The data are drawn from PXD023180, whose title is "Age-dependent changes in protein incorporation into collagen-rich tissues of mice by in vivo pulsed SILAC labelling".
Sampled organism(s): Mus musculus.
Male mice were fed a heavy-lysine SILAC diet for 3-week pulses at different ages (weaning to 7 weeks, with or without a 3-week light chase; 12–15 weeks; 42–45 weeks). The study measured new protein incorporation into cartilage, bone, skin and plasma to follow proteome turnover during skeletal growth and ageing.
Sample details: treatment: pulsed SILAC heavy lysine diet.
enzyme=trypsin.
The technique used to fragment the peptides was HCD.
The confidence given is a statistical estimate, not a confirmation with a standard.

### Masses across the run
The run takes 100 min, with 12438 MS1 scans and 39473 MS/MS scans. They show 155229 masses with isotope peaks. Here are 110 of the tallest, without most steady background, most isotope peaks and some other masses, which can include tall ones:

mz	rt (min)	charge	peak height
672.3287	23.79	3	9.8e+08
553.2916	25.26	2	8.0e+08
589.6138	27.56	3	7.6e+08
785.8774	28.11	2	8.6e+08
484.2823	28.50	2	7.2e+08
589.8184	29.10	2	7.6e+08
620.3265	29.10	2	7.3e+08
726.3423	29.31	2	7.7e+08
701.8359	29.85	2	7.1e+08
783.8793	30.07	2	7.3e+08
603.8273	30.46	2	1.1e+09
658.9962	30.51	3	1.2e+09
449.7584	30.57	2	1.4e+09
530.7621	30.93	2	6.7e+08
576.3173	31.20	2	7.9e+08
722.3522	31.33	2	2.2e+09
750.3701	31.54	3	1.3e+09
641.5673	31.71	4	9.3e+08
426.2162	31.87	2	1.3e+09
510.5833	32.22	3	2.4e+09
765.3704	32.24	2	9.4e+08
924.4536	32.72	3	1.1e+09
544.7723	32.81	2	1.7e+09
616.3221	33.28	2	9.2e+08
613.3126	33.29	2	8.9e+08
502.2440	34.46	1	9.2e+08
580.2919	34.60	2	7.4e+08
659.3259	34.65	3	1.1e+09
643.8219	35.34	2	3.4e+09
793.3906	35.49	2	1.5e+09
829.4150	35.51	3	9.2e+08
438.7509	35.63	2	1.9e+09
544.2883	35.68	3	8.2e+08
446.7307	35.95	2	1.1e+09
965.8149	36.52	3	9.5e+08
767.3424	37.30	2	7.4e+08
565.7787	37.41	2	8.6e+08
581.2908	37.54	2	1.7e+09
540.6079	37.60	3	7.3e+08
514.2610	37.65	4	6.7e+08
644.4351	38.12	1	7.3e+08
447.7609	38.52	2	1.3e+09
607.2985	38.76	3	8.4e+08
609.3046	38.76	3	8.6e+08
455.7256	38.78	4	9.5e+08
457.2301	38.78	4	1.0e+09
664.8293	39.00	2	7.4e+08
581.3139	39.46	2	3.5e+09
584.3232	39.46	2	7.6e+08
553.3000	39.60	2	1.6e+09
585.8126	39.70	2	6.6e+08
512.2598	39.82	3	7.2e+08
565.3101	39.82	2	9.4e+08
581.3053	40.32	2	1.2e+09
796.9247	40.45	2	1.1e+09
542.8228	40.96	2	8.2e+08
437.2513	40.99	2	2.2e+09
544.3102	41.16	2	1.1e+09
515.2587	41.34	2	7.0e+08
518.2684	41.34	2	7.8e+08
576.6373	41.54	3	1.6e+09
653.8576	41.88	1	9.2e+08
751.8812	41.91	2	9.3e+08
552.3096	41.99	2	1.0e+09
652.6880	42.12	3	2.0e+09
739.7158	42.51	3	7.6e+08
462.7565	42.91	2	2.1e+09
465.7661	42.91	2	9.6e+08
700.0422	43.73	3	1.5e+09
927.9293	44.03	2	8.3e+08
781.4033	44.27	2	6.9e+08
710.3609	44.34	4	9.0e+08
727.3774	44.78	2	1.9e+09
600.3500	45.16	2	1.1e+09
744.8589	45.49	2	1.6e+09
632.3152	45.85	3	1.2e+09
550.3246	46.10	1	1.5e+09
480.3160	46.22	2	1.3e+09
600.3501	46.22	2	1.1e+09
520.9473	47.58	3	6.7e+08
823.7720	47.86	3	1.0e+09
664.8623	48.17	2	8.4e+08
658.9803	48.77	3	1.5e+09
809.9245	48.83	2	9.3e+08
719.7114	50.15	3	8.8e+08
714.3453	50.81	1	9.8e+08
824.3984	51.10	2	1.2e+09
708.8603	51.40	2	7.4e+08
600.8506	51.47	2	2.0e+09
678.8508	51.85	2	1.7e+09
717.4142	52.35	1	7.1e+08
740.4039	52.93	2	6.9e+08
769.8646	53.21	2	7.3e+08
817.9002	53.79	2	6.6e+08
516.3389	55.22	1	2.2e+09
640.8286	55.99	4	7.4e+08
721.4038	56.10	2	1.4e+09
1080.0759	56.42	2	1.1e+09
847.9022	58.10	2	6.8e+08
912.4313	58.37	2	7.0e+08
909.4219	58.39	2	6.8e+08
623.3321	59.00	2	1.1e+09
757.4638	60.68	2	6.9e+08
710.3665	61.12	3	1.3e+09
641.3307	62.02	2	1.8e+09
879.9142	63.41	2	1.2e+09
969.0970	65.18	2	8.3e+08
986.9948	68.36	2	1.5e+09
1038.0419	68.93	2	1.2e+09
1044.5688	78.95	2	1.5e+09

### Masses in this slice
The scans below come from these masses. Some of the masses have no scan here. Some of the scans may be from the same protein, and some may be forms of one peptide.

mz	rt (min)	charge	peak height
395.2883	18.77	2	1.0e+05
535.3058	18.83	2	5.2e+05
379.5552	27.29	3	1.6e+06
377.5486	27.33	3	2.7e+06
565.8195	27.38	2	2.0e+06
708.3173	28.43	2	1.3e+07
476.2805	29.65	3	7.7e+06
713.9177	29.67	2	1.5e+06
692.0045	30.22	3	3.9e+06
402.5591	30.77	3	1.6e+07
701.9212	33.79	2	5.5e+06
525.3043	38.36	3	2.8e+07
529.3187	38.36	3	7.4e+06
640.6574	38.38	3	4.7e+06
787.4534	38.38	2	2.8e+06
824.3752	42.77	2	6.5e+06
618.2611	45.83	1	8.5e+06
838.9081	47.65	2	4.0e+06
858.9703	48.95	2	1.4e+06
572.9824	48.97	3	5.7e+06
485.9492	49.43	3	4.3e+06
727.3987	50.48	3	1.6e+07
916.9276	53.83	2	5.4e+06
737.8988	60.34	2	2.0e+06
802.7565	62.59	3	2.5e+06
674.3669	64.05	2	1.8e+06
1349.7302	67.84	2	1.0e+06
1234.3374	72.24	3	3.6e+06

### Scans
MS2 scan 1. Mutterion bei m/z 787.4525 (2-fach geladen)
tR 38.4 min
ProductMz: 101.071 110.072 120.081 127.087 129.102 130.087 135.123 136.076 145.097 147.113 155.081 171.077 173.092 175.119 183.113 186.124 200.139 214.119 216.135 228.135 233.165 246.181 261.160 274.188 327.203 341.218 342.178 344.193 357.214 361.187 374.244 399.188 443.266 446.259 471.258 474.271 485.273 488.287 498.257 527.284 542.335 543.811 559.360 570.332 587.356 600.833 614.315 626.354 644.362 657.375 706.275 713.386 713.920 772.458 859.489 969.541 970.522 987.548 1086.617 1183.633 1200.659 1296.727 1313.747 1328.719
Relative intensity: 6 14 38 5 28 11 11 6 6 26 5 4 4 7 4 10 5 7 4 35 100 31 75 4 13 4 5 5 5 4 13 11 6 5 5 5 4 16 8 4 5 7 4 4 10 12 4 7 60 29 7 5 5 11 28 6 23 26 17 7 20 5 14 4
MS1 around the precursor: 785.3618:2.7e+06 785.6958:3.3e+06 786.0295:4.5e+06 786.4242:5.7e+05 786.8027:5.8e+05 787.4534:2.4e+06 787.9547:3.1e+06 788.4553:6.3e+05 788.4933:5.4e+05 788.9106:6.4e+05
Matches:
#1 FILNVQSKPTAEVK (firm)
From: Titin (Ttn, A2ASS6)
Labelled peaks: 101.071 [imm. Q] | 120.081 [imm. F] | 129.102 [y1-H2O+] | 130.087 [y1-NH3+] | 145.097 [int TA-CO] | 147.113 [y1+] | 155.081 [int TA-H2O] | 173.092 [int TA] | 186.124 [int NV-CO] | 200.139 [int LN-CO] | 214.119 [int NV] | 216.135 [int SK] | 228.135 [int LN] | 233.165 [a2+] | 246.181 [y2+] | 261.160 [b2+] | 327.203 [int LNV] | 341.218 [int ILN] | 342.178 [int NVQ] | 344.193 [int QSK] | 357.214 [y3-H2O+] | 374.244 [b3+] | 399.188 [int PTAE] | 446.259 [y4+] | 471.258 [b4-NH3+] | 485.273 [y9-H2O++] | 488.287 [b4+] | 498.257 [int PTAEV] | 543.811 [y10++] | 559.360 [a5+] | 570.332 [b5-NH3+] | 587.356 [b5+] | 600.833 [y11++] | 626.354 [y6-H2O+] | 644.362 [y6+] | 657.375 [y12++] | 713.920 [y13++] | 772.458 [y7+] | 859.489 [y8+] | 969.541 [y9-H2O+] | 970.522 [y9-NH3+] | 987.548 [y9+] | 1086.617 [y10+] | 1183.633 [y11-NH3+] | 1200.659 [y11+] | 1296.727 [y12-NH3+] | 1313.747 [y12+] | 1328.719 [b12+]

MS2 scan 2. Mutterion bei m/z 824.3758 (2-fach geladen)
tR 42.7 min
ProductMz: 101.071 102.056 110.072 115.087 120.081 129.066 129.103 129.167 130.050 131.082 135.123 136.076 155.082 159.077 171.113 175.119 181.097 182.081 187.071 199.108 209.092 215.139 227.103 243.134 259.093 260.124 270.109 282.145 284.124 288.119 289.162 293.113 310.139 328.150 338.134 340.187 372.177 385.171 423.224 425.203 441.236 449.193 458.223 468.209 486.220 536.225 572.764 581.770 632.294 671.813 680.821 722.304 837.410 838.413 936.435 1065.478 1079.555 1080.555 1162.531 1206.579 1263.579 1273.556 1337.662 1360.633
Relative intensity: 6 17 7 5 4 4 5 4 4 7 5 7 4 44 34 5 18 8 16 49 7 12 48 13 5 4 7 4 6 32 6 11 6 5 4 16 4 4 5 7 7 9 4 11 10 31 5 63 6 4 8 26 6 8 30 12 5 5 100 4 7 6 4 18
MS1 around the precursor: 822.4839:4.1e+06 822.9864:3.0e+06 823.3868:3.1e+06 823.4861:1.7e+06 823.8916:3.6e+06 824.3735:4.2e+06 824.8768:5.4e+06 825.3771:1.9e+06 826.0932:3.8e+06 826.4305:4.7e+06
Matches:
#1 TGEPTPEITWSC[Carbamidomethyl]GGR (firm)
From: Titin (Ttn, A2ASS6)
Labelled peaks: 102.056 [imm. E] | 131.082 [a2+] | 159.077 [b2+] | 171.113 [int PT-CO] | 175.119 [y1+] | 181.097 [int PT-H2O] | 187.071 [int GE] | 199.108 [int PT] | 209.092 [int EP-H2O] | 215.139 [int IT] | 227.103 [int EP] | 243.134 [int EI] | 260.124 [a3+] | 270.109 [b3-H2O+] | 284.124 [int GEP] | 288.119 [b3+] | 289.162 [y3+] | 310.139 [int EPT-H2O] | 328.150 [int EPT] | 340.187 [int PEI] | 385.171 [b4+] | 425.203 [int EPTP] | 441.236 [int TPEI] | 449.193 [y4+] | 458.223 [a5+] | 468.209 [b5-H2O+] | 486.220 [b5+] | 536.225 [y5+] | 572.764 [y10-H2O++] | 581.770 [y10++] | 632.294 [y11++] | 671.813 [y12-H2O++] | 680.821 [y12++] | 722.304 [y6+] | 936.435 [y8+] | 1065.478 [y9+] | 1162.531 [y10+] | 1263.579 [y11+] | 1360.633 [y12+]

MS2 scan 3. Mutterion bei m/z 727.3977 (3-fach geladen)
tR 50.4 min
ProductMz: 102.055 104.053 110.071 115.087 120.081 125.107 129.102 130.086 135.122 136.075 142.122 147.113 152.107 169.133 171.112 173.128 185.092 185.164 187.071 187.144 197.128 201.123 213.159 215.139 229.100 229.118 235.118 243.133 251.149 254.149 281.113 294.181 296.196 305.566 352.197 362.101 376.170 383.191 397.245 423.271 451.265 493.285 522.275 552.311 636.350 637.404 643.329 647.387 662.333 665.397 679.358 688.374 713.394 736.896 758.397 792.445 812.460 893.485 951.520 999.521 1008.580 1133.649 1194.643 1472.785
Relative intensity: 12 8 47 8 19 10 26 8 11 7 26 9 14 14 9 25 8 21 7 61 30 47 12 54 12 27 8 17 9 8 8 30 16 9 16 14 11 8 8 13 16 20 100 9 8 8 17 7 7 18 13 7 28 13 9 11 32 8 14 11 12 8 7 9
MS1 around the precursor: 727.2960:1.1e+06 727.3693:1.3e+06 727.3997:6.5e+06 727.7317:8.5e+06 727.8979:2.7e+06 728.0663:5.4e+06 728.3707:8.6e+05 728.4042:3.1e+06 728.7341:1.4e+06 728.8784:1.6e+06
Matches:
#1 LTVTLHPPPTETTLR[Deamidated]PMFK (tentative)
From: Titin (Ttn, A2ASS6), if the peptide is right
Labelled peaks: 102.055 [imm. E] | 104.053 [imm. M] | 110.071 [imm. H] | 120.081 [imm. F] | 129.102 [y1-H2O+] | 130.086 [y1-NH3+] | 147.113 [y1+] | 173.128 [int TV-CO] | 187.144 [a2+] | 197.128 [b2-H2O+] | 201.123 [int TV] | 215.139 [b2+] | 229.100 [int PM] | 235.118 [int HP] | 251.149 [int LH] | 294.181 [y2+] | 296.196 [b3-H2O+] | 352.197 [int TLH] | 376.170 [int PMF] | 397.245 [b4-H2O+] | 451.265 [int VTLH] | 522.275 [y4+] | 637.404 [a6+] | 643.329 [int PTETTL] | 647.387 [b6-H2O+] | 662.333 [y5-NH3+] | 665.397 [b6+] | 679.358 [y5+] | 758.397 [y13++] | 792.445 [y6+] | 893.485 [y7+]

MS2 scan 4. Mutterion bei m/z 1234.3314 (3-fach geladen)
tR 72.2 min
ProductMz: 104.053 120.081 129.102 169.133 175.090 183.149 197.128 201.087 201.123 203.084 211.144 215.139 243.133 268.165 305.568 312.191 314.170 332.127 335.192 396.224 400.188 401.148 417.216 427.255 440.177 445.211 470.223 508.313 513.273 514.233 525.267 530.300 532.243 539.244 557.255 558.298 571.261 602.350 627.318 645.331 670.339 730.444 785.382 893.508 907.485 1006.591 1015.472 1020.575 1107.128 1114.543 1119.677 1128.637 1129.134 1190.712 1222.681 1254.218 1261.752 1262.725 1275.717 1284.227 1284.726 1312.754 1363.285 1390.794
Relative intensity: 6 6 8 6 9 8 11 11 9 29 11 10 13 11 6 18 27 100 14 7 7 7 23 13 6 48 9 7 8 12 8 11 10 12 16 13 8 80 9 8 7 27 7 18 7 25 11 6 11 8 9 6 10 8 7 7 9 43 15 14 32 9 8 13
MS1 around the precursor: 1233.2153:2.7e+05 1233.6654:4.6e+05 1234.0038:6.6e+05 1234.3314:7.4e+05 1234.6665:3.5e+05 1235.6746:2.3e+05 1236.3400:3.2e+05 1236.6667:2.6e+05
Matches:
#1 MAEILSGTETVPLTPVAQ[Deamidated]EALREAAILYKPAVSTK via the M+2 peak (good)
From: Titin (Ttn, A2ASS6)
Labelled peaks: 104.053 [imm. M] | 129.102 [y1-H2O+] | 169.133 [int VP-CO] | 175.090 [a2+] | 183.149 [int PL-CO] | 197.128 [int VP] | 201.087 [int AE] | 201.123 [int LS] | 203.084 [b2+] | 211.144 [int PL] | 215.139 [int LT] | 243.133 [int EI] | 268.165 [int PVA] | 312.191 [int PLT] | 314.170 [int AEI] | 332.127 [b3+] | 335.192 [y3+] | 417.216 [a4+] | 427.255 [int AEIL] | 445.211 [b4+] | 508.313 [int PLTPV] | 530.300 [a5+] | 558.298 [b5+] | 602.350 [y6+] | 627.318 [b6-H2O+] | 645.331 [b6+] | 730.444 [y7+] | 785.382 [b8-H2O+] | 893.508 [y8+] | 1006.591 [y9+] | 1015.472 [b10-H2O+] | 1114.543 [b11-H2O+] | 1119.677 [y10+] | 1128.637 [y21++] | 1129.134 [y21++ M+1] | 1190.712 [y11+] | 1261.752 [y12+] | 1275.717 [y24-NH3++] | 1284.227 [y24++] | 1284.726 [y24++ M+1] | 1390.794 [y13+]

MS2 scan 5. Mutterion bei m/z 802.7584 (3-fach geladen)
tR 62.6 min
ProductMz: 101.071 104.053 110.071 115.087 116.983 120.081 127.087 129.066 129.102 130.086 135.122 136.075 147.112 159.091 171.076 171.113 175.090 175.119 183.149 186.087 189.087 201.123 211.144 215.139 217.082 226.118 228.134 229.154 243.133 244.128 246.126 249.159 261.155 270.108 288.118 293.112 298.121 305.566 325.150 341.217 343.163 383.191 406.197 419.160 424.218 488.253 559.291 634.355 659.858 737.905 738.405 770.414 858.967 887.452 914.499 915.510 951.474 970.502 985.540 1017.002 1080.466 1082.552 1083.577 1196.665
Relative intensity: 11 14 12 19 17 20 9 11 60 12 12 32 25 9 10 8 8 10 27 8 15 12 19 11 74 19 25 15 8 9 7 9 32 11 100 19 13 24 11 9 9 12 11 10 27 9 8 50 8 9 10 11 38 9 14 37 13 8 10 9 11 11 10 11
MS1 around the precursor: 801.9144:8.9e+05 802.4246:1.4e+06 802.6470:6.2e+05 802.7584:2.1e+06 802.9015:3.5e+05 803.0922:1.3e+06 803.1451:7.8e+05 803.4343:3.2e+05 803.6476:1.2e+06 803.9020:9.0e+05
Matches:
#1 TDAMRLLERPPEFTLPLYNK via the M+2 peak (good)
From: Titin (Ttn, A2ASS6)
Labelled peaks: 104.053 [imm. M] | 120.081 [imm. F] | 129.102 [y1-H2O+] | 130.086 [y1-NH3+] | 136.075 [imm. Y] | 147.112 [y1+] | 183.149 [int LP-CO] | 189.087 [a2+] | 211.144 [int LP] | 215.139 [int TL] | 217.082 [b2+] | 243.133 [int LE] | 244.128 [y2-NH3+] | 261.155 [y2+] | 270.108 [b3-H2O+] | 288.118 [b3+] | 419.160 [b4+] | 424.218 [y3+] | 488.253 [int PLYN] | 634.355 [y5+] | 659.858 [y11++] | 737.905 [y12++] | 738.405 [y12++ M+1] | 858.967 [y14++] | 915.510 [y15++]

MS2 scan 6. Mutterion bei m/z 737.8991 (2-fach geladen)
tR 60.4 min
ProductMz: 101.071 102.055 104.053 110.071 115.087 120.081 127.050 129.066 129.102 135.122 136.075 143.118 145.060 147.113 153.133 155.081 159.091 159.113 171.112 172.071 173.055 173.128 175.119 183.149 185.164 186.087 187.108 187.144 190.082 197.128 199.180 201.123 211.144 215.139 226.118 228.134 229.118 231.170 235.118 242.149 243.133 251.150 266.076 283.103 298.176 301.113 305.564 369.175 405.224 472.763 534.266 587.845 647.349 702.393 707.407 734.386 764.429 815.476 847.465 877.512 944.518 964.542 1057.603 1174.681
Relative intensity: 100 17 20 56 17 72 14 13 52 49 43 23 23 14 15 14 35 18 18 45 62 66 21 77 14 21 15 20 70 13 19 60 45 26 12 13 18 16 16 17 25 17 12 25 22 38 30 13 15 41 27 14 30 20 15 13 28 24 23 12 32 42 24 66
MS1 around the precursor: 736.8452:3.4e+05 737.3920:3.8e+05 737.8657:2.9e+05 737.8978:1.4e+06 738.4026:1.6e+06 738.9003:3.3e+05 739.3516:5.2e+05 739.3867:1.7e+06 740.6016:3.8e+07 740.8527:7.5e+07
Matches:
#1 DGQPLSLGPHIEIV (firm)
From: Titin (Ttn, A2ASS6)
Labelled peaks: 101.071 [imm. Q] | 102.055 [imm. E] | 110.071 [imm. H] | 145.060 [a2+] | 173.055 [b2+] | 231.170 [y2+] | 283.103 [b3-H2O+] | 298.176 [int PLS] | 301.113 [b3+] | 405.224 [int LGPH] | 587.845 [y11++] | 707.407 [y6+] | 764.429 [y7+] | 877.512 [y8+] | 964.542 [y9+] | 1174.681 [y11+]

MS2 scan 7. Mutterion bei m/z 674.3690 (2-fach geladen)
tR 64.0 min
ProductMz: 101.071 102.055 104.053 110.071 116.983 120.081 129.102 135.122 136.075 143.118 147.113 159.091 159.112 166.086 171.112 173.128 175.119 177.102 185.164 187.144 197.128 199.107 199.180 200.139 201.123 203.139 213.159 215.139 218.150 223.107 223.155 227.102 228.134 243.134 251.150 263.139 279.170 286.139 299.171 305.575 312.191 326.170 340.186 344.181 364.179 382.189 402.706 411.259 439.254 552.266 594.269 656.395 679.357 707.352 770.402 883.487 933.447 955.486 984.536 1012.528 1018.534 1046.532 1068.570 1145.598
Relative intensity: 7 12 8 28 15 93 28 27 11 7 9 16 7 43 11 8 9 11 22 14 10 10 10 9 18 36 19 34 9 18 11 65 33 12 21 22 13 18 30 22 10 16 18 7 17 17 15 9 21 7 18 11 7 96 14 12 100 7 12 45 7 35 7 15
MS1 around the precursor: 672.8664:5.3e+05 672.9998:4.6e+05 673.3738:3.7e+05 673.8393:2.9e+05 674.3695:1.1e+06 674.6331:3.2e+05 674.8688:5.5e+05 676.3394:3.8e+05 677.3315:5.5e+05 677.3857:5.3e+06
Matches:
#1 LRLEEELELGF (good)
From: Titin (Ttn, A2ASS6)
Labelled peaks: 102.055 [imm. E] | 120.081 [imm. F] | 166.086 [y1+] | 223.107 [y2+] | 707.352 [y6+] | 770.402 [b6+] | 883.487 [b7+] | 984.536 [a8+] | 1012.528 [b8+]

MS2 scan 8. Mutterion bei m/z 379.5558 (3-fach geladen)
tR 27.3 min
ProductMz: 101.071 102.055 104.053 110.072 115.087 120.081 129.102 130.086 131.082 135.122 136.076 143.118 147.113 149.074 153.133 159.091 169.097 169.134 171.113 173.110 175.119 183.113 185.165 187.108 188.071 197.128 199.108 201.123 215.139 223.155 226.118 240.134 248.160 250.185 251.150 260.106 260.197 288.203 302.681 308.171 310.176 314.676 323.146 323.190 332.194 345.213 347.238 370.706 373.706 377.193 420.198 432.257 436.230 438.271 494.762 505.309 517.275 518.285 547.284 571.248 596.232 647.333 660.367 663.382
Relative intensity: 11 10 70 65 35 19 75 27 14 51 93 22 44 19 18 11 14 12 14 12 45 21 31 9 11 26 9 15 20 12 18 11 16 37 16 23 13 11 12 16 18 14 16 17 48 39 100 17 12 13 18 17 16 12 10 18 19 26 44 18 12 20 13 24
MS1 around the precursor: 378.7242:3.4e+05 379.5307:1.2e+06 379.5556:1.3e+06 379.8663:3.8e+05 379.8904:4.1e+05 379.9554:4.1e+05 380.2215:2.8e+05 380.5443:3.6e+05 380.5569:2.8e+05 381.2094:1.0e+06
Matches:
#1 GQHLPVSAPPK[Label:13C(6)] (firm)
From: Titin (Ttn, A2ASS6)
Labelled peaks: 101.071 [imm. Q] | 110.072 [imm. H] | 135.122 [y1-H2O+] | 153.133 [y1+] | 250.185 [y2+] | 323.146 [b3+] | 347.238 [y3+] | 436.230 [b4+] | 505.309 [y5+]

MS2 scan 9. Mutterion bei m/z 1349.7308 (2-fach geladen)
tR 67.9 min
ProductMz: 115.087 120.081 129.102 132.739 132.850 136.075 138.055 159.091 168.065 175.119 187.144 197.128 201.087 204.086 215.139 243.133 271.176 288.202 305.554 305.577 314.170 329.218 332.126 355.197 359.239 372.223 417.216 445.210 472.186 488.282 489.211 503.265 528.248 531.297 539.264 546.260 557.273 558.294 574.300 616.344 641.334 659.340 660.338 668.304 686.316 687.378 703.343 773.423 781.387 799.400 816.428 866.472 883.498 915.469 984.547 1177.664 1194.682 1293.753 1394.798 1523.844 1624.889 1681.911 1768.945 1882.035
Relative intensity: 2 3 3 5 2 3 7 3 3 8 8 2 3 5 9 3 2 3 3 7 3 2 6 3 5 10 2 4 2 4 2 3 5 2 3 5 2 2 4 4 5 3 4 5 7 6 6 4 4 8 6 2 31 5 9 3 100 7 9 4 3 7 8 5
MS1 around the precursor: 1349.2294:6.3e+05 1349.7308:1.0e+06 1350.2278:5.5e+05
Matches:
#1 TLRMAEILSGTETVPLTPVAQEALR via the M+2 peak (good)
From: Titin (Ttn, A2ASS6)
Labelled peaks: 175.119 [y1+] | 187.144 [a2+] | 197.128 [b2-H2O+] | 201.087 [int AE] | 215.139 [b2+] | 243.133 [int EI] | 271.176 [y2-NH3+] | 288.202 [y2+] | 314.170 [int AEI] | 332.126 [int MAE] | 359.239 [y3+] | 445.210 [int MAEI] | 488.282 [y4+] | 616.344 [y5+] | 687.378 [y6+] | 866.472 [y8-NH3+] | 883.498 [y8+] | 984.547 [y9+] | 1177.664 [y11-NH3+] | 1194.682 [y11+] | 1293.753 [y12+] | 1394.798 [y13+] | 1523.844 [y14+] | 1624.889 [y15+] | 1681.911 [y16+] | 1768.945 [y17+] | 1882.035 [y18+]

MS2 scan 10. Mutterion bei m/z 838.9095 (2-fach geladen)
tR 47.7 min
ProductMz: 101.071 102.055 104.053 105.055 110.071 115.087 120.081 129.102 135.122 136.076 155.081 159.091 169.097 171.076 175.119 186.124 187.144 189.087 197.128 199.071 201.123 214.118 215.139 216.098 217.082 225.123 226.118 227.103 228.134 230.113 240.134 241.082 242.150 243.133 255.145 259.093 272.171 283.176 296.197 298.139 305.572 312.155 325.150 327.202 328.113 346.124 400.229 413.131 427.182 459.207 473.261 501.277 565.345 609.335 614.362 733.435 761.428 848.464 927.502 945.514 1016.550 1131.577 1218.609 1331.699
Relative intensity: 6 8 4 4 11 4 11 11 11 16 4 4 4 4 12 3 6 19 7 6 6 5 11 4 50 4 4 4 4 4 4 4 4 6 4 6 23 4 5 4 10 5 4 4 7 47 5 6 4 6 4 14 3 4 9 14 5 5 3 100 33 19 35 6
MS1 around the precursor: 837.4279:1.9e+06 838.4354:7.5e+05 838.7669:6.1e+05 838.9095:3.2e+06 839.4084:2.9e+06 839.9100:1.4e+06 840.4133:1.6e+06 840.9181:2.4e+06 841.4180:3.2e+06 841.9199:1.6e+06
Matches:
#1 SEELSDAPSFITQPR (firm)
From: Titin (Ttn, A2ASS6)
Labelled peaks: 101.071 [imm. Q] | 102.055 [imm. E] | 120.081 [imm. F] | 169.097 [int AP] | 175.119 [y1+] | 187.144 [int IT-CO] | 189.087 [a2+] | 197.128 [int IT-H2O] | 199.071 [b2-H2O+] | 201.123 [int LS] | 215.139 [int IT] | 217.082 [b2+] | 225.123 [int EL-H2O] | 226.118 [int QP] | 230.113 [int TQ] | 241.082 [int EE-H2O] | 243.133 [int EL] | 255.145 [y2-NH3+] | 259.093 [int EE] | 272.171 [y2+] | 328.113 [b3-H2O+] | 346.124 [b3+] | 400.229 [y3+] | 459.207 [b4+] | 473.261 [y8++] | 501.277 [y4+] | 614.362 [y5+] | 761.428 [y6+] | 848.464 [y7+] | 927.502 [y8-H2O+] | 945.514 [y8+] | 1016.550 [y9+] | 1131.577 [y10+] | 1218.609 [y11+] | 1331.699 [y12+]

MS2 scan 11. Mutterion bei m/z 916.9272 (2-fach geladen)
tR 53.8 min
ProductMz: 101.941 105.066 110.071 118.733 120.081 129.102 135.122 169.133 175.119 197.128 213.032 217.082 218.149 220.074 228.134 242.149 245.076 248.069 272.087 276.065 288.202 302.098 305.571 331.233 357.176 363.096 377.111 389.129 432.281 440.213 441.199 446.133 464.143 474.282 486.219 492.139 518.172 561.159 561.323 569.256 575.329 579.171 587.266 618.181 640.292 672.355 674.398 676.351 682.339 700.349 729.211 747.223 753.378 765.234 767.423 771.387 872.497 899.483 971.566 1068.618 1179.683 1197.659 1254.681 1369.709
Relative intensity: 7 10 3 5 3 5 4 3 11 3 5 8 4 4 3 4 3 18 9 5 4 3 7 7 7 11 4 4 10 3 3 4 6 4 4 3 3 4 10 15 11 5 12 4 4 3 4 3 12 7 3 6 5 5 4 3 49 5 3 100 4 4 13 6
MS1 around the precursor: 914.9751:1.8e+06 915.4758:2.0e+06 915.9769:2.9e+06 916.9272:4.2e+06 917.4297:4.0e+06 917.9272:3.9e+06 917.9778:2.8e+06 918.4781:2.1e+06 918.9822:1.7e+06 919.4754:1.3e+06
Matches:
#1 SC[Carbamidomethyl]DTDGEPVPTVTWLR (firm)
From: Titin (Ttn, A2ASS6)
Labelled peaks: 169.133 [int PV-CO] | 175.119 [y1+] | 197.128 [int PV] | 217.082 [int DT] | 220.074 [a2+] | 248.069 [b2+] | 276.065 [int C[Carbamidomethyl]D] | 288.202 [y2+] | 302.098 [int DGE] | 363.096 [b3+] | 377.111 [int C[Carbamidomethyl]DT] | 389.129 [int DTDG] | 446.133 [b4-H2O+] | 464.143 [b4+] | 474.282 [y3+] | 492.139 [int C[Carbamidomethyl]DTD] | 561.159 [b5-H2O+] | 575.329 [y4+] | 579.171 [b5+] | 618.181 [b6-H2O+] | 674.398 [y5+] | 676.351 [y12-H2O++] | 747.223 [b7-H2O+] | 765.234 [b7+] | 872.497 [y7+] | 971.566 [y8+] | 1068.618 [y9+] | 1197.659 [y10+] | 1254.681 [y11+] | 1369.709 [y12+]

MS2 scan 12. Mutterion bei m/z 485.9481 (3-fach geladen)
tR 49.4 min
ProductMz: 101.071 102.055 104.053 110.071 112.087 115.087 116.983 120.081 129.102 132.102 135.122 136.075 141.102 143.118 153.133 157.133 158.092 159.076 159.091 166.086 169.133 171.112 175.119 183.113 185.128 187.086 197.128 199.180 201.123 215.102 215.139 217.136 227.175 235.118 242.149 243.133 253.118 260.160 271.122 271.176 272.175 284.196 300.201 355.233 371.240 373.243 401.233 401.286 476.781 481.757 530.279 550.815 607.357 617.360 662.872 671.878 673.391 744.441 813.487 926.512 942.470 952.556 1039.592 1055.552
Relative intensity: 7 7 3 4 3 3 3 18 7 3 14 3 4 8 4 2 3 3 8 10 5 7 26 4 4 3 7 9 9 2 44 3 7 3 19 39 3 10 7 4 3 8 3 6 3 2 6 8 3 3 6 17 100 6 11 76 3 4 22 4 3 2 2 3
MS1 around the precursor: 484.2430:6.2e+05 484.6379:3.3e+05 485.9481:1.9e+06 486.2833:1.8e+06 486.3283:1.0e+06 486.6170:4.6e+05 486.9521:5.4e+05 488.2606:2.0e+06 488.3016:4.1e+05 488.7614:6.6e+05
Matches:
#1 IELMRPVSELIR (firm)
From: Titin (Ttn, A2ASS6)
Labelled peaks: 102.055 [imm. E] | 104.053 [imm. M] | 112.087 [imm. R-NH3] | 158.092 [y1-NH3+] | 169.133 [int PV-CO] | 175.119 [y1+] | 197.128 [int PV] | 199.180 [int LI-CO] | 215.139 [a2+] | 227.175 [int LI] | 243.133 [b2+] | 271.176 [y2-NH3+] | 401.233 [int LMR] | 401.286 [y3+] | 476.781 [y8-NH3++] | 550.815 [y9++] | 607.357 [y10++] | 617.360 [y5+] | 662.872 [y11-H2O++] | 671.878 [y11++] | 813.487 [y7+] | 926.512 [b8+] | 952.556 [y8-NH3+] | 1055.552 [b9+]

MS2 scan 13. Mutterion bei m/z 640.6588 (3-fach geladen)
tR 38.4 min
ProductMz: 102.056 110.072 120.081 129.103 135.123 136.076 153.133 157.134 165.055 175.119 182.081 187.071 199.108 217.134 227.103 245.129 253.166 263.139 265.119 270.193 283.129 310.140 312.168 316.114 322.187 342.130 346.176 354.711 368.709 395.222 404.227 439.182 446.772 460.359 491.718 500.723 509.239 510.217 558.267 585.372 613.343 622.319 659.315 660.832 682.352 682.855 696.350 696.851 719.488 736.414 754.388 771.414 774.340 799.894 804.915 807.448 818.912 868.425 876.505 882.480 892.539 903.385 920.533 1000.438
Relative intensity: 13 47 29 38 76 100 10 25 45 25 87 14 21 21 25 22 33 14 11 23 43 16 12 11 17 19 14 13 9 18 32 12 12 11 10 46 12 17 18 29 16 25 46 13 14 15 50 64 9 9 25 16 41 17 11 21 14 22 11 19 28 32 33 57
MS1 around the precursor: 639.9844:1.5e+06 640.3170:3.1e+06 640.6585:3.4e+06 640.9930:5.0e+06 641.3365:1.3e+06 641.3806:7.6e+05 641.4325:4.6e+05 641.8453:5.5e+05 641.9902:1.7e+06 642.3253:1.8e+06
Matches:
#1 ALHIRDTLPEDTGYYR (firm)
From: Titin (Ttn, A2ASS6)
Labelled peaks: 102.056 [imm. E] | 110.072 [imm. H] | 136.076 [imm. Y] | 157.134 [a2+] | 175.119 [y1+] | 322.187 [b3+] | 342.130 [int PED] | 395.222 [b7-H2O++] | 404.227 [b7++] | 491.718 [y8-H2O++] | 500.723 [y8++] | 558.267 [y4+] | 622.319 [b11-H2O++] | 659.315 [y5+] | 774.340 [y6+] | 799.894 [y13++] | 807.448 [b7+] | 868.425 [y14++] | 892.539 [a8+] | 903.385 [y7+] | 920.533 [b8+] | 1000.438 [y8+]

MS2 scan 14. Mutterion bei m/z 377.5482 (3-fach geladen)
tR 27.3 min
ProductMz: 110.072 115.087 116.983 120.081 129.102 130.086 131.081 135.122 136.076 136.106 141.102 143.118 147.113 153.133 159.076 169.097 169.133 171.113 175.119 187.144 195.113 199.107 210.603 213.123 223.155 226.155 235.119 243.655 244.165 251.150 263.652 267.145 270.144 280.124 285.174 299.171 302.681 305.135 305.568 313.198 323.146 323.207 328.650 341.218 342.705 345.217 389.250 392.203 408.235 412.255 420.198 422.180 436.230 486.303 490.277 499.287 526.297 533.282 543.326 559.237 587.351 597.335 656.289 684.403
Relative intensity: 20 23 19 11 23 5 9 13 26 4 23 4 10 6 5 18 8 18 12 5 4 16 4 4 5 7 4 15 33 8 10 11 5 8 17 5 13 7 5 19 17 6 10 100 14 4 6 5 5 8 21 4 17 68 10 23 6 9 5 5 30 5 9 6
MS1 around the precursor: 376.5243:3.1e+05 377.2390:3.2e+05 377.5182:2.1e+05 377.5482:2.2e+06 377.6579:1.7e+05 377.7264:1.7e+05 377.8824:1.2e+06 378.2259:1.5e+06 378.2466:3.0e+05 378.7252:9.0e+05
Compared with scan 8, the neutral mass is about 6.02 Da lighter. The peaks in common include scan 8's b3+ and b4+. Shifted by that mass: that scan's y1+ to 147.113, y2+ to 244.165, y3+ to 341.218, y5+ to 499.287.
Matches:
#1 GQHLPVSAPPK (firm)
From: Titin (Ttn, A2ASS6)
Labelled peaks: 110.072 [imm. H] | 129.102 [y1-H2O+] | 130.086 [y1-NH3+] | 147.113 [y1+] | 171.113 [y3++] | 226.155 [y2-H2O+] | 244.165 [y2+] | 267.145 [b5++] | 305.135 [b3-H2O+] | 323.146 [b3+] | 323.207 [y3-H2O+] | 341.218 [y3+] | 408.235 [a4+] | 412.255 [y4+] | 436.230 [b4+] | 499.287 [y5+] | 533.282 [b5+]

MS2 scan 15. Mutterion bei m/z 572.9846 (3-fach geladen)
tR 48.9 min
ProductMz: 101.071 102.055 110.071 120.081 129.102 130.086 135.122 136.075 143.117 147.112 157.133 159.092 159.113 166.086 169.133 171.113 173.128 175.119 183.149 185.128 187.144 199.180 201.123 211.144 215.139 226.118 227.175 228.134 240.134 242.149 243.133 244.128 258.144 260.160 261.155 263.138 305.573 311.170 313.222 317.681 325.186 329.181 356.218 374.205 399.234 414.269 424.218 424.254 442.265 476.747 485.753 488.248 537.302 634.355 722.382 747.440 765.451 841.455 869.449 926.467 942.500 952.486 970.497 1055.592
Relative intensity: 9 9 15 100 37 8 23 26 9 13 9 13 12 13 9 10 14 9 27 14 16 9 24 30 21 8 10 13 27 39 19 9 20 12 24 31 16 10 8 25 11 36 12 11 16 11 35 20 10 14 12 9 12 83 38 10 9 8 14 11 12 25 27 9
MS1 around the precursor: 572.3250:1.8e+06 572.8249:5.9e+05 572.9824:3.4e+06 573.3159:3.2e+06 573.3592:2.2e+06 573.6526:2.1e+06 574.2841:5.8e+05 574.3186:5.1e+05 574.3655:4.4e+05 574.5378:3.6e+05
Matches:
#1 LERPPEFTLPLYNK (firm)
From: Titin (Ttn, A2ASS6)
Labelled peaks: 102.055 [imm. E] | 120.081 [imm. F] | 129.102 [y1-H2O+] | 130.086 [y1-NH3+] | 136.075 [imm. Y] | 147.112 [y1+] | 183.149 [int LP-CO] | 211.144 [int LP] | 215.139 [a2+] | 240.134 [b4-NH3++] | 243.133 [b2+] | 244.128 [y2-NH3+] | 261.155 [y2+] | 317.681 [y5++] | 374.205 [int PLY] | 399.234 [b3+] | 424.218 [y3+] | 476.747 [b8-H2O++] | 485.753 [b8++] | 488.248 [int PLYN] | 537.302 [y4+] | 634.355 [y5+] | 722.382 [b6+] | 747.440 [y6+] | 841.455 [a7+] | 869.449 [b7+] | 942.500 [a8+] | 952.486 [b8-H2O+] | 970.497 [b8+]

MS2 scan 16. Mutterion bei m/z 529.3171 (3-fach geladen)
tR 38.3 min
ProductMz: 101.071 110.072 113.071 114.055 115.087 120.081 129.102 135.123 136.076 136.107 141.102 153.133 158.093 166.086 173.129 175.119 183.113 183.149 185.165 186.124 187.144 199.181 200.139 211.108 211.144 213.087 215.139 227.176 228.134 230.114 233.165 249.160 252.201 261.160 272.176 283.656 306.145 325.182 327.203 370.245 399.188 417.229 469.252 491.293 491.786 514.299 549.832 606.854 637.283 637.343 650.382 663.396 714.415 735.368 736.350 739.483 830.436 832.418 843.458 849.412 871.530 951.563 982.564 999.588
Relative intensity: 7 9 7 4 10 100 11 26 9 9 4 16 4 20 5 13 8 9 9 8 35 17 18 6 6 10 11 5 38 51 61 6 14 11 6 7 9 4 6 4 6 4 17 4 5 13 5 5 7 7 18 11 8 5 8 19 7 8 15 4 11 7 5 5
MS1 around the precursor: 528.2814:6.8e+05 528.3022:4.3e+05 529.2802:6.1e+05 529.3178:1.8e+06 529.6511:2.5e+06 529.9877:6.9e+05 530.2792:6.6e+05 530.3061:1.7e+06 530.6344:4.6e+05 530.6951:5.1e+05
Relative to scan 1, the neutral mass is about 12.04 Da heavier. The peaks in common include scan 1's b2+. Moved by the same mass, divided by the ion's charge: that scan's y8+ to 871.530, y9+ to 999.588, y10++ to 549.832, y11++ to 606.854, y12++ to 663.396.
Matches:
#1 FILNVQSK[Label:13C(6)]PTAEVK[Label:13C(6)] (firm)
From: Titin (Ttn, A2ASS6)
Labelled peaks: 101.071 [imm. Q] | 120.081 [imm. F] | 135.123 [y1-H2O+] | 136.107 [y1-NH3+] | 153.133 [y1+] | 233.165 [a2+] | 252.201 [y2+] | 261.160 [b2+] | 327.203 [int LNV] | 399.188 [int PTAE] | 491.293 [y9-H2O++] | 491.786 [y9-NH3++] | 549.832 [y10++] | 606.854 [y11++] | 650.382 [y6+] | 663.396 [y12++] | 871.530 [y8+] | 982.564 [y9-NH3+] | 999.588 [y9+]

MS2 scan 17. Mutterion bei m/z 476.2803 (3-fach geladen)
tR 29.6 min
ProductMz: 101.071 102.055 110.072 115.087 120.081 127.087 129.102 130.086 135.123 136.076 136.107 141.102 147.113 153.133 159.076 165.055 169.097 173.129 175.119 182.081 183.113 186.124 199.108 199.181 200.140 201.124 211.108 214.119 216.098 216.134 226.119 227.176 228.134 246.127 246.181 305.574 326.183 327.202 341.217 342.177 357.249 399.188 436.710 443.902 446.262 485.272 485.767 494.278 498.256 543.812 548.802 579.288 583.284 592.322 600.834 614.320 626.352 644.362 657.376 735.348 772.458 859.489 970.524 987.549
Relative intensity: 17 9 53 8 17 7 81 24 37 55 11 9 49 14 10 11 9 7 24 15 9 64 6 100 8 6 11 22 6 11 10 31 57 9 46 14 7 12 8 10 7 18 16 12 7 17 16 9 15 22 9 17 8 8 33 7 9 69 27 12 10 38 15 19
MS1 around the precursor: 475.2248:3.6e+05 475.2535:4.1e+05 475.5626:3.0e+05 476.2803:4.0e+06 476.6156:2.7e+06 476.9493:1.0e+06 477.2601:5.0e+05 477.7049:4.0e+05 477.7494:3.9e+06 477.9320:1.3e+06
Relative to scan 1, the neutral mass is about 147.07 Da lighter. Recurring here: scan 1's y4+, y6+, y7+, y8+, y9+, y10++, y11++ and y12++. Moved by the same mass: that scan's b3+ to 227.176 (b2+ here), b4+ to 341.217 (b3+ here).
Matches:
#1 ILNVQSKPTAEVK (firm)
From: Titin (Ttn, A2ASS6)
Labelled peaks: 101.071 [imm. Q] | 102.055 [imm. E] | 129.102 [y1-H2O+] | 130.086 [y1-NH3+] | 147.113 [y1+] | 186.124 [int NV-CO] | 199.108 [int PT] | 199.181 [a2+] | 200.140 [int LN-CO] | 214.119 [int NV] | 216.098 [int QS] | 216.134 [int SK] | 227.176 [b2+] | 228.134 [int LN] | 246.181 [y2+] | 327.202 [int LNV] | 341.217 [b3+] | 342.177 [int NVQ] | 399.188 [int PTAE] | 446.262 [y4+] | 485.272 [y9-H2O++] | 485.767 [y9-NH3++] | 494.278 [y9++] | 498.256 [int PTAEV] | 543.812 [y10++] | 592.322 [y11-NH3++] | 600.834 [y11++] | 626.352 [y6-H2O+] | 644.362 [y6+] | 657.376 [y12++] | 772.458 [y7+] | 859.489 [y8+] | 970.524 [y9-NH3+] | 987.549 [y9+]

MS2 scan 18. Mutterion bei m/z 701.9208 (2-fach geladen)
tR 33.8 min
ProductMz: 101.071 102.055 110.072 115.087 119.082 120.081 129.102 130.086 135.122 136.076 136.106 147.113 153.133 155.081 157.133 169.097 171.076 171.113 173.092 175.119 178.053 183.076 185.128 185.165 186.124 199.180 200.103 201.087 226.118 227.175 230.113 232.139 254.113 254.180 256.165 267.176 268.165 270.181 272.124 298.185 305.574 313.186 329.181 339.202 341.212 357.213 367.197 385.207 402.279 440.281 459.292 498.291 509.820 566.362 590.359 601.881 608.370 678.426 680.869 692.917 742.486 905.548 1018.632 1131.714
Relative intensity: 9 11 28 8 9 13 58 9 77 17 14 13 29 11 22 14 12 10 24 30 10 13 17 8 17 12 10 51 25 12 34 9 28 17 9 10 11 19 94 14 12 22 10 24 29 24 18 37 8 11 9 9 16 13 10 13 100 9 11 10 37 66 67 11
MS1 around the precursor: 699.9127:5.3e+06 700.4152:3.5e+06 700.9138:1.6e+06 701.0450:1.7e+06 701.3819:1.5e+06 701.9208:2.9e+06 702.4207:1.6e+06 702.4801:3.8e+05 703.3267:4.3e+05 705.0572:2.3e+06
Matches:
#1 EAAILYK[Label:13C(6)]PAVSTK[Label:13C(6)] (firm)
From: Titin (Ttn, A2ASS6)
Labelled peaks: 102.055 [a1+] | 135.122 [y1-H2O+] | 136.076 [imm. Y] | 136.106 [y1-NH3+] | 153.133 [y1+] | 157.133 [int AI-CO] | 169.097 [int PA] | 171.113 [int AV] | 173.092 [a2+] | 183.076 [b2-H2O+] | 185.128 [int AI] | 199.180 [int IL-CO] | 201.087 [b2+] | 227.175 [int IL] | 254.113 [b3-H2O+] | 254.180 [y2+] | 256.165 [int AAI] | 268.165 [int PAV] | 272.124 [b3+] | 298.185 [int YK[Label:13C(6)]] | 341.212 [y3+] | 357.213 [a4+] | 367.197 [b4-H2O+] | 385.207 [b4+] | 402.279 [int K[Label:13C(6)]PAV] | 440.281 [y4+] | 498.291 [b5+] | 509.820 [y9++] | 566.362 [y10++] | 590.359 [y6-H2O+] | 601.881 [y11++] | 608.370 [y6+] | 692.917 [precursor-H2O++] | 742.486 [y7+] | 905.548 [y8+] | 1018.632 [y9+] | 1131.714 [y10+]

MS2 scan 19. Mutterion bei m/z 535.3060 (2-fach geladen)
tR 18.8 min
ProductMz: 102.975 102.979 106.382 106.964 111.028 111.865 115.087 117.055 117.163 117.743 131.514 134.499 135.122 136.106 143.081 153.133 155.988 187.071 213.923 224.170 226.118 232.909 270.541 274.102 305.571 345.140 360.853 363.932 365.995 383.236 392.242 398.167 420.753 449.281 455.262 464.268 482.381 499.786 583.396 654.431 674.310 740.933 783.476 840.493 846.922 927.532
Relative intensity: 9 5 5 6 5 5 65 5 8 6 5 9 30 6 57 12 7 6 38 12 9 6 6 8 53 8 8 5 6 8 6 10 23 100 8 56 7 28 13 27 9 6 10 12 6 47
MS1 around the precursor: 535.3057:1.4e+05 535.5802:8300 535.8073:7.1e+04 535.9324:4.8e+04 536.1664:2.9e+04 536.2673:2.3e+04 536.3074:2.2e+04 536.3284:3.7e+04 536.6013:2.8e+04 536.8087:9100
Matches:
#1 AASGEAK[Label:13C(6)]PQAK[Label:13C(6)] (firm)
From: Histone H1.2 (H1-2, P15864)
Labelled peaks: 115.087 [a2+] | 135.122 [y1-H2O+] | 136.106 [y1-NH3+] | 143.081 [b2+] | 153.133 [y1+] | 187.071 [int GE] | 224.170 [y2+] | 226.118 [int PQ] | 274.102 [int SGE] | 345.140 [int ASGE] | 383.236 [y7-H2O++] | 392.242 [y7++] | 398.167 [b5-H2O+] | 420.753 [y8++] | 449.281 [y4+] | 455.262 [y9-H2O++] | 464.268 [y9++] | 499.786 [y10++] | 583.396 [y5+] | 654.431 [y6+] | 783.476 [y7+] | 840.493 [y8+] | 927.532 [y9+]

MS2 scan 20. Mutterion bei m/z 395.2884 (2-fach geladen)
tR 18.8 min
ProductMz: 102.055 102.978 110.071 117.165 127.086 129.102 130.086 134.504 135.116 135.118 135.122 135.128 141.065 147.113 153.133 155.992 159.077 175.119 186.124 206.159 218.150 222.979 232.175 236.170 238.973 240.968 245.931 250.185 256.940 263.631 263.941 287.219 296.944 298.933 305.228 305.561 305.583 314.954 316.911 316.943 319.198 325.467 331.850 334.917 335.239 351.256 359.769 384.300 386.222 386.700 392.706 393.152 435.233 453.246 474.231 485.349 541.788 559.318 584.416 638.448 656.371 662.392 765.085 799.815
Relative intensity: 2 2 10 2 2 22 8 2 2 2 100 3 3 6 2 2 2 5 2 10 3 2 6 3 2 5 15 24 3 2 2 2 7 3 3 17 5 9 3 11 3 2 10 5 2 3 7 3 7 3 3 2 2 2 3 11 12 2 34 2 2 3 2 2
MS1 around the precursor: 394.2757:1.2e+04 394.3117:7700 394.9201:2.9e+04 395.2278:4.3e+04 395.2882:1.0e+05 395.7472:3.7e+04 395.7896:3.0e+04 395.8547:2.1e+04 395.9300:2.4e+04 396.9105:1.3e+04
Matches:
#1 AK[Label:13C(6)]VTK[Label:13C(6)]PK[Label:13C(6)] (firm)
From: Histone H1.2 (H1-2, P15864) (or a close relative)
Labelled peaks: 135.122 [y1-H2O+] | 153.133 [y1+] | 206.159 [b2+] | 232.175 [y2-H2O+] | 250.185 [y2+] | 287.219 [b3-H2O+] | 305.228 [b3+] | 335.239 [int K[Label:13C(6)]VT] | 351.256 [y6-NH3++] | 359.769 [y6++] | 384.300 [y3+] | 485.349 [y4+] | 584.416 [y5+]

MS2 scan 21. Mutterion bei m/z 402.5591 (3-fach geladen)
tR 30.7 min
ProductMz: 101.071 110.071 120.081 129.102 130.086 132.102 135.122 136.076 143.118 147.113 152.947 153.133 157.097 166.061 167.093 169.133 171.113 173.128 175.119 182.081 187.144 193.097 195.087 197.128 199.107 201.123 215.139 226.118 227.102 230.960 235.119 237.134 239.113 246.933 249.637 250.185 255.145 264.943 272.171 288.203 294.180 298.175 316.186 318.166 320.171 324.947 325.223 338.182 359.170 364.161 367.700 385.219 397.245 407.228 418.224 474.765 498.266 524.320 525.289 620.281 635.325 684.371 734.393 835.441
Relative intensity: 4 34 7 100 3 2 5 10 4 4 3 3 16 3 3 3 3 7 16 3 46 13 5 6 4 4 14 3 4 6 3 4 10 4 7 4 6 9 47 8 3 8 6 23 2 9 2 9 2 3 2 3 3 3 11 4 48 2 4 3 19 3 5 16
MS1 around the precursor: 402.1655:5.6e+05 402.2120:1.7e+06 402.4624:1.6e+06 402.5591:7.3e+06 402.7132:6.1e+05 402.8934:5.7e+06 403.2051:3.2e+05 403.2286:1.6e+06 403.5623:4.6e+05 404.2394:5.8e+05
Matches:
#1 GVTITVHPEPR (firm)
From: Titin (Ttn, A2ASS6)
Labelled peaks: 110.071 [imm. H] | 129.102 [a2+] | 157.097 [b2+] | 173.128 [int VT-CO] | 175.119 [y1+] | 187.144 [int TI-CO] | 197.128 [int TI-H2O] | 199.107 [int PE-CO] | 201.123 [int VT] | 215.139 [int TI] | 227.102 [int PE] | 235.119 [int HP] | 237.134 [int VH] | 249.637 [y4++] | 255.145 [y2-NH3+] | 272.171 [y2+] | 298.175 [int TIT-H2O] | 316.186 [int TIT] | 318.166 [y5++] | 320.171 [int TVH-H2O] | 338.182 [int TVH] | 364.161 [int HPE] | 367.700 [y6++] | 418.224 [y7++] | 474.765 [y8++] | 498.266 [y4+] | 525.289 [y9++] | 635.325 [y5+] | 734.393 [y6+] | 835.441 [y7+]

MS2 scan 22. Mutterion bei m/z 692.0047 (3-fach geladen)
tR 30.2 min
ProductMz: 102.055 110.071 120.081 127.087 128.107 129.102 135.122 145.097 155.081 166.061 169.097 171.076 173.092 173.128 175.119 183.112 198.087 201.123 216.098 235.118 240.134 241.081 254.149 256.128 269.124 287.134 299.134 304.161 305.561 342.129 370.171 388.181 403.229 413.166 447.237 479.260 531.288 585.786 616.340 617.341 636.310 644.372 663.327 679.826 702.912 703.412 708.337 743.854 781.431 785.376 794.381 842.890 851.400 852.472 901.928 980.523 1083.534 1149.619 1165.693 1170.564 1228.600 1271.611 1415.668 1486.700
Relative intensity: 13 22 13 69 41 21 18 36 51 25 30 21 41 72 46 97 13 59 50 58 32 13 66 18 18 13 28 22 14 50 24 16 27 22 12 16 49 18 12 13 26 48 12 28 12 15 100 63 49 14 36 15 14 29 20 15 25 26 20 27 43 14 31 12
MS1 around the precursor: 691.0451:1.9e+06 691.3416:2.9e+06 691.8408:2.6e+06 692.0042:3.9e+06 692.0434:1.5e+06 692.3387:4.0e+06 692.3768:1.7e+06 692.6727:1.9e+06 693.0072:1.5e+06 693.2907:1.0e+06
Matches:
#1 VTATNTAGSTSCQAHLQVER (firm)
From: Titin (Ttn, A2ASS6)
Labelled peaks: 102.055 [imm. E] | 110.071 [imm. H] | 145.097 [int TA-CO] | 155.081 [int TA-H2O] | 173.092 [int TA] | 173.128 [a2+] | 175.119 [y1+] | 183.112 [b2-H2O+] | 198.087 [int TN-H2O] | 201.123 [b2+] | 216.098 [int TN] | 254.149 [b3-H2O+] | 287.134 [y2-NH3+] | 304.161 [y2+] | 388.181 [int TATN] | 403.229 [y3+] | 531.288 [y4+] | 585.786 [y10++] | 636.310 [y11++] | 644.372 [y5+] | 679.826 [y12++] | 708.337 [y13++] | 743.854 [y14++] | 781.431 [y6+] | 785.376 [b9-H2O+] | 794.381 [y15++] | 842.890 [y16-NH3++] | 851.400 [y16++] | 852.472 [y7+] | 901.928 [y17++] | 980.523 [y8+] | 1083.534 [y9+] | 1170.564 [y10+] | 1271.611 [y11+] | 1415.668 [y13+] | 1486.700 [y14+]

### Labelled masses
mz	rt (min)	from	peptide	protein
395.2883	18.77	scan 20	AK[Label:13C(6)]VTK[Label:13C(6)]PK[Label:13C(6)]	H1-2 (or a close relative)
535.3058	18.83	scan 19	AASGEAK[Label:13C(6)]PQAK[Label:13C(6)]	H1-2
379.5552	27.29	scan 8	GQHLPVSAPPK[Label:13C(6)]	Ttn
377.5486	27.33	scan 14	GQHLPVSAPPK	Ttn
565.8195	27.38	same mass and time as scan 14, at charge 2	GQHLPVSAPPK	Ttn
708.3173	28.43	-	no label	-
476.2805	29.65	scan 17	ILNVQSKPTAEVK	Ttn
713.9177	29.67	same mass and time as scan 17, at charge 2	ILNVQSKPTAEVK	Ttn
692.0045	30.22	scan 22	VTATNTAGSTSCQAHLQVER	Ttn
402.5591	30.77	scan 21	GVTITVHPEPR	Ttn
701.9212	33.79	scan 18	EAAILYK[Label:13C(6)]PAVSTK[Label:13C(6)]	Ttn
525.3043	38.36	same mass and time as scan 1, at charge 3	FILNVQSKPTAEVK	Ttn
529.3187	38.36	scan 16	FILNVQSK[Label:13C(6)]PTAEVK[Label:13C(6)]	Ttn
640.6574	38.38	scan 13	ALHIRDTLPEDTGYYR	Ttn
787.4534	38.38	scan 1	FILNVQSKPTAEVK	Ttn
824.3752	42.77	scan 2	TGEPTPEITWSC[Carbamidomethyl]GGR	Ttn
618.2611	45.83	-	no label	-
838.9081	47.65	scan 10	SEELSDAPSFITQPR	Ttn
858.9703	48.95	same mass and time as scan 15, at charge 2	LERPPEFTLPLYNK	Ttn
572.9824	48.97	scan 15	LERPPEFTLPLYNK	Ttn
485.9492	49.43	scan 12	IELMRPVSELIR	Ttn
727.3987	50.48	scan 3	LTVTLHPPPTETTLR[Deamidated]PMFK (only a guess)	Ttn, if the peptide is right
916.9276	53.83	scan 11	SC[Carbamidomethyl]DTDGEPVPTVTWLR	Ttn
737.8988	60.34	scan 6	DGQPLSLGPHIEIV	Ttn
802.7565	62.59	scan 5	TDAMRLLERPPEFTLPLYNK via the M+2 peak	Ttn
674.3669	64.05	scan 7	LRLEEELELGF	Ttn
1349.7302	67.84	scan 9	TLRMAEILSGTETVPLTPVAQEALR via the M+2 peak	Ttn
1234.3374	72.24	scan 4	MAEILSGTETVPLTPVAQ[Deamidated]EALREAAILYKPAVSTK via the M+2 peak	Ttn

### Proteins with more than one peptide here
- Scans 1, 2, 4, 5, 6, 7, 8, 9, 10, 11, 12, 13, 14, 15, 16, 17, 18, 21 and 22: 17 peptides of Titin (Ttn, A2ASS6). These scans cover residues 33468-33487, 33498-33508, 33619-33632, 33640-33675, 33700-33737, 33902-33912, 34069-34080, 34182-34195, 34370-34385, 34498-34508, 34916-34930 and 35142-35156 of its 35213 residues. Scan 3 may belong here too.
- Scans 19 and 20: 2 peptides of Histone H1.2 (H1-2, P15864). These scans cover residues 111-121 and 177-183 of its 212 residues. 1 of the peptides could also come from a close relative.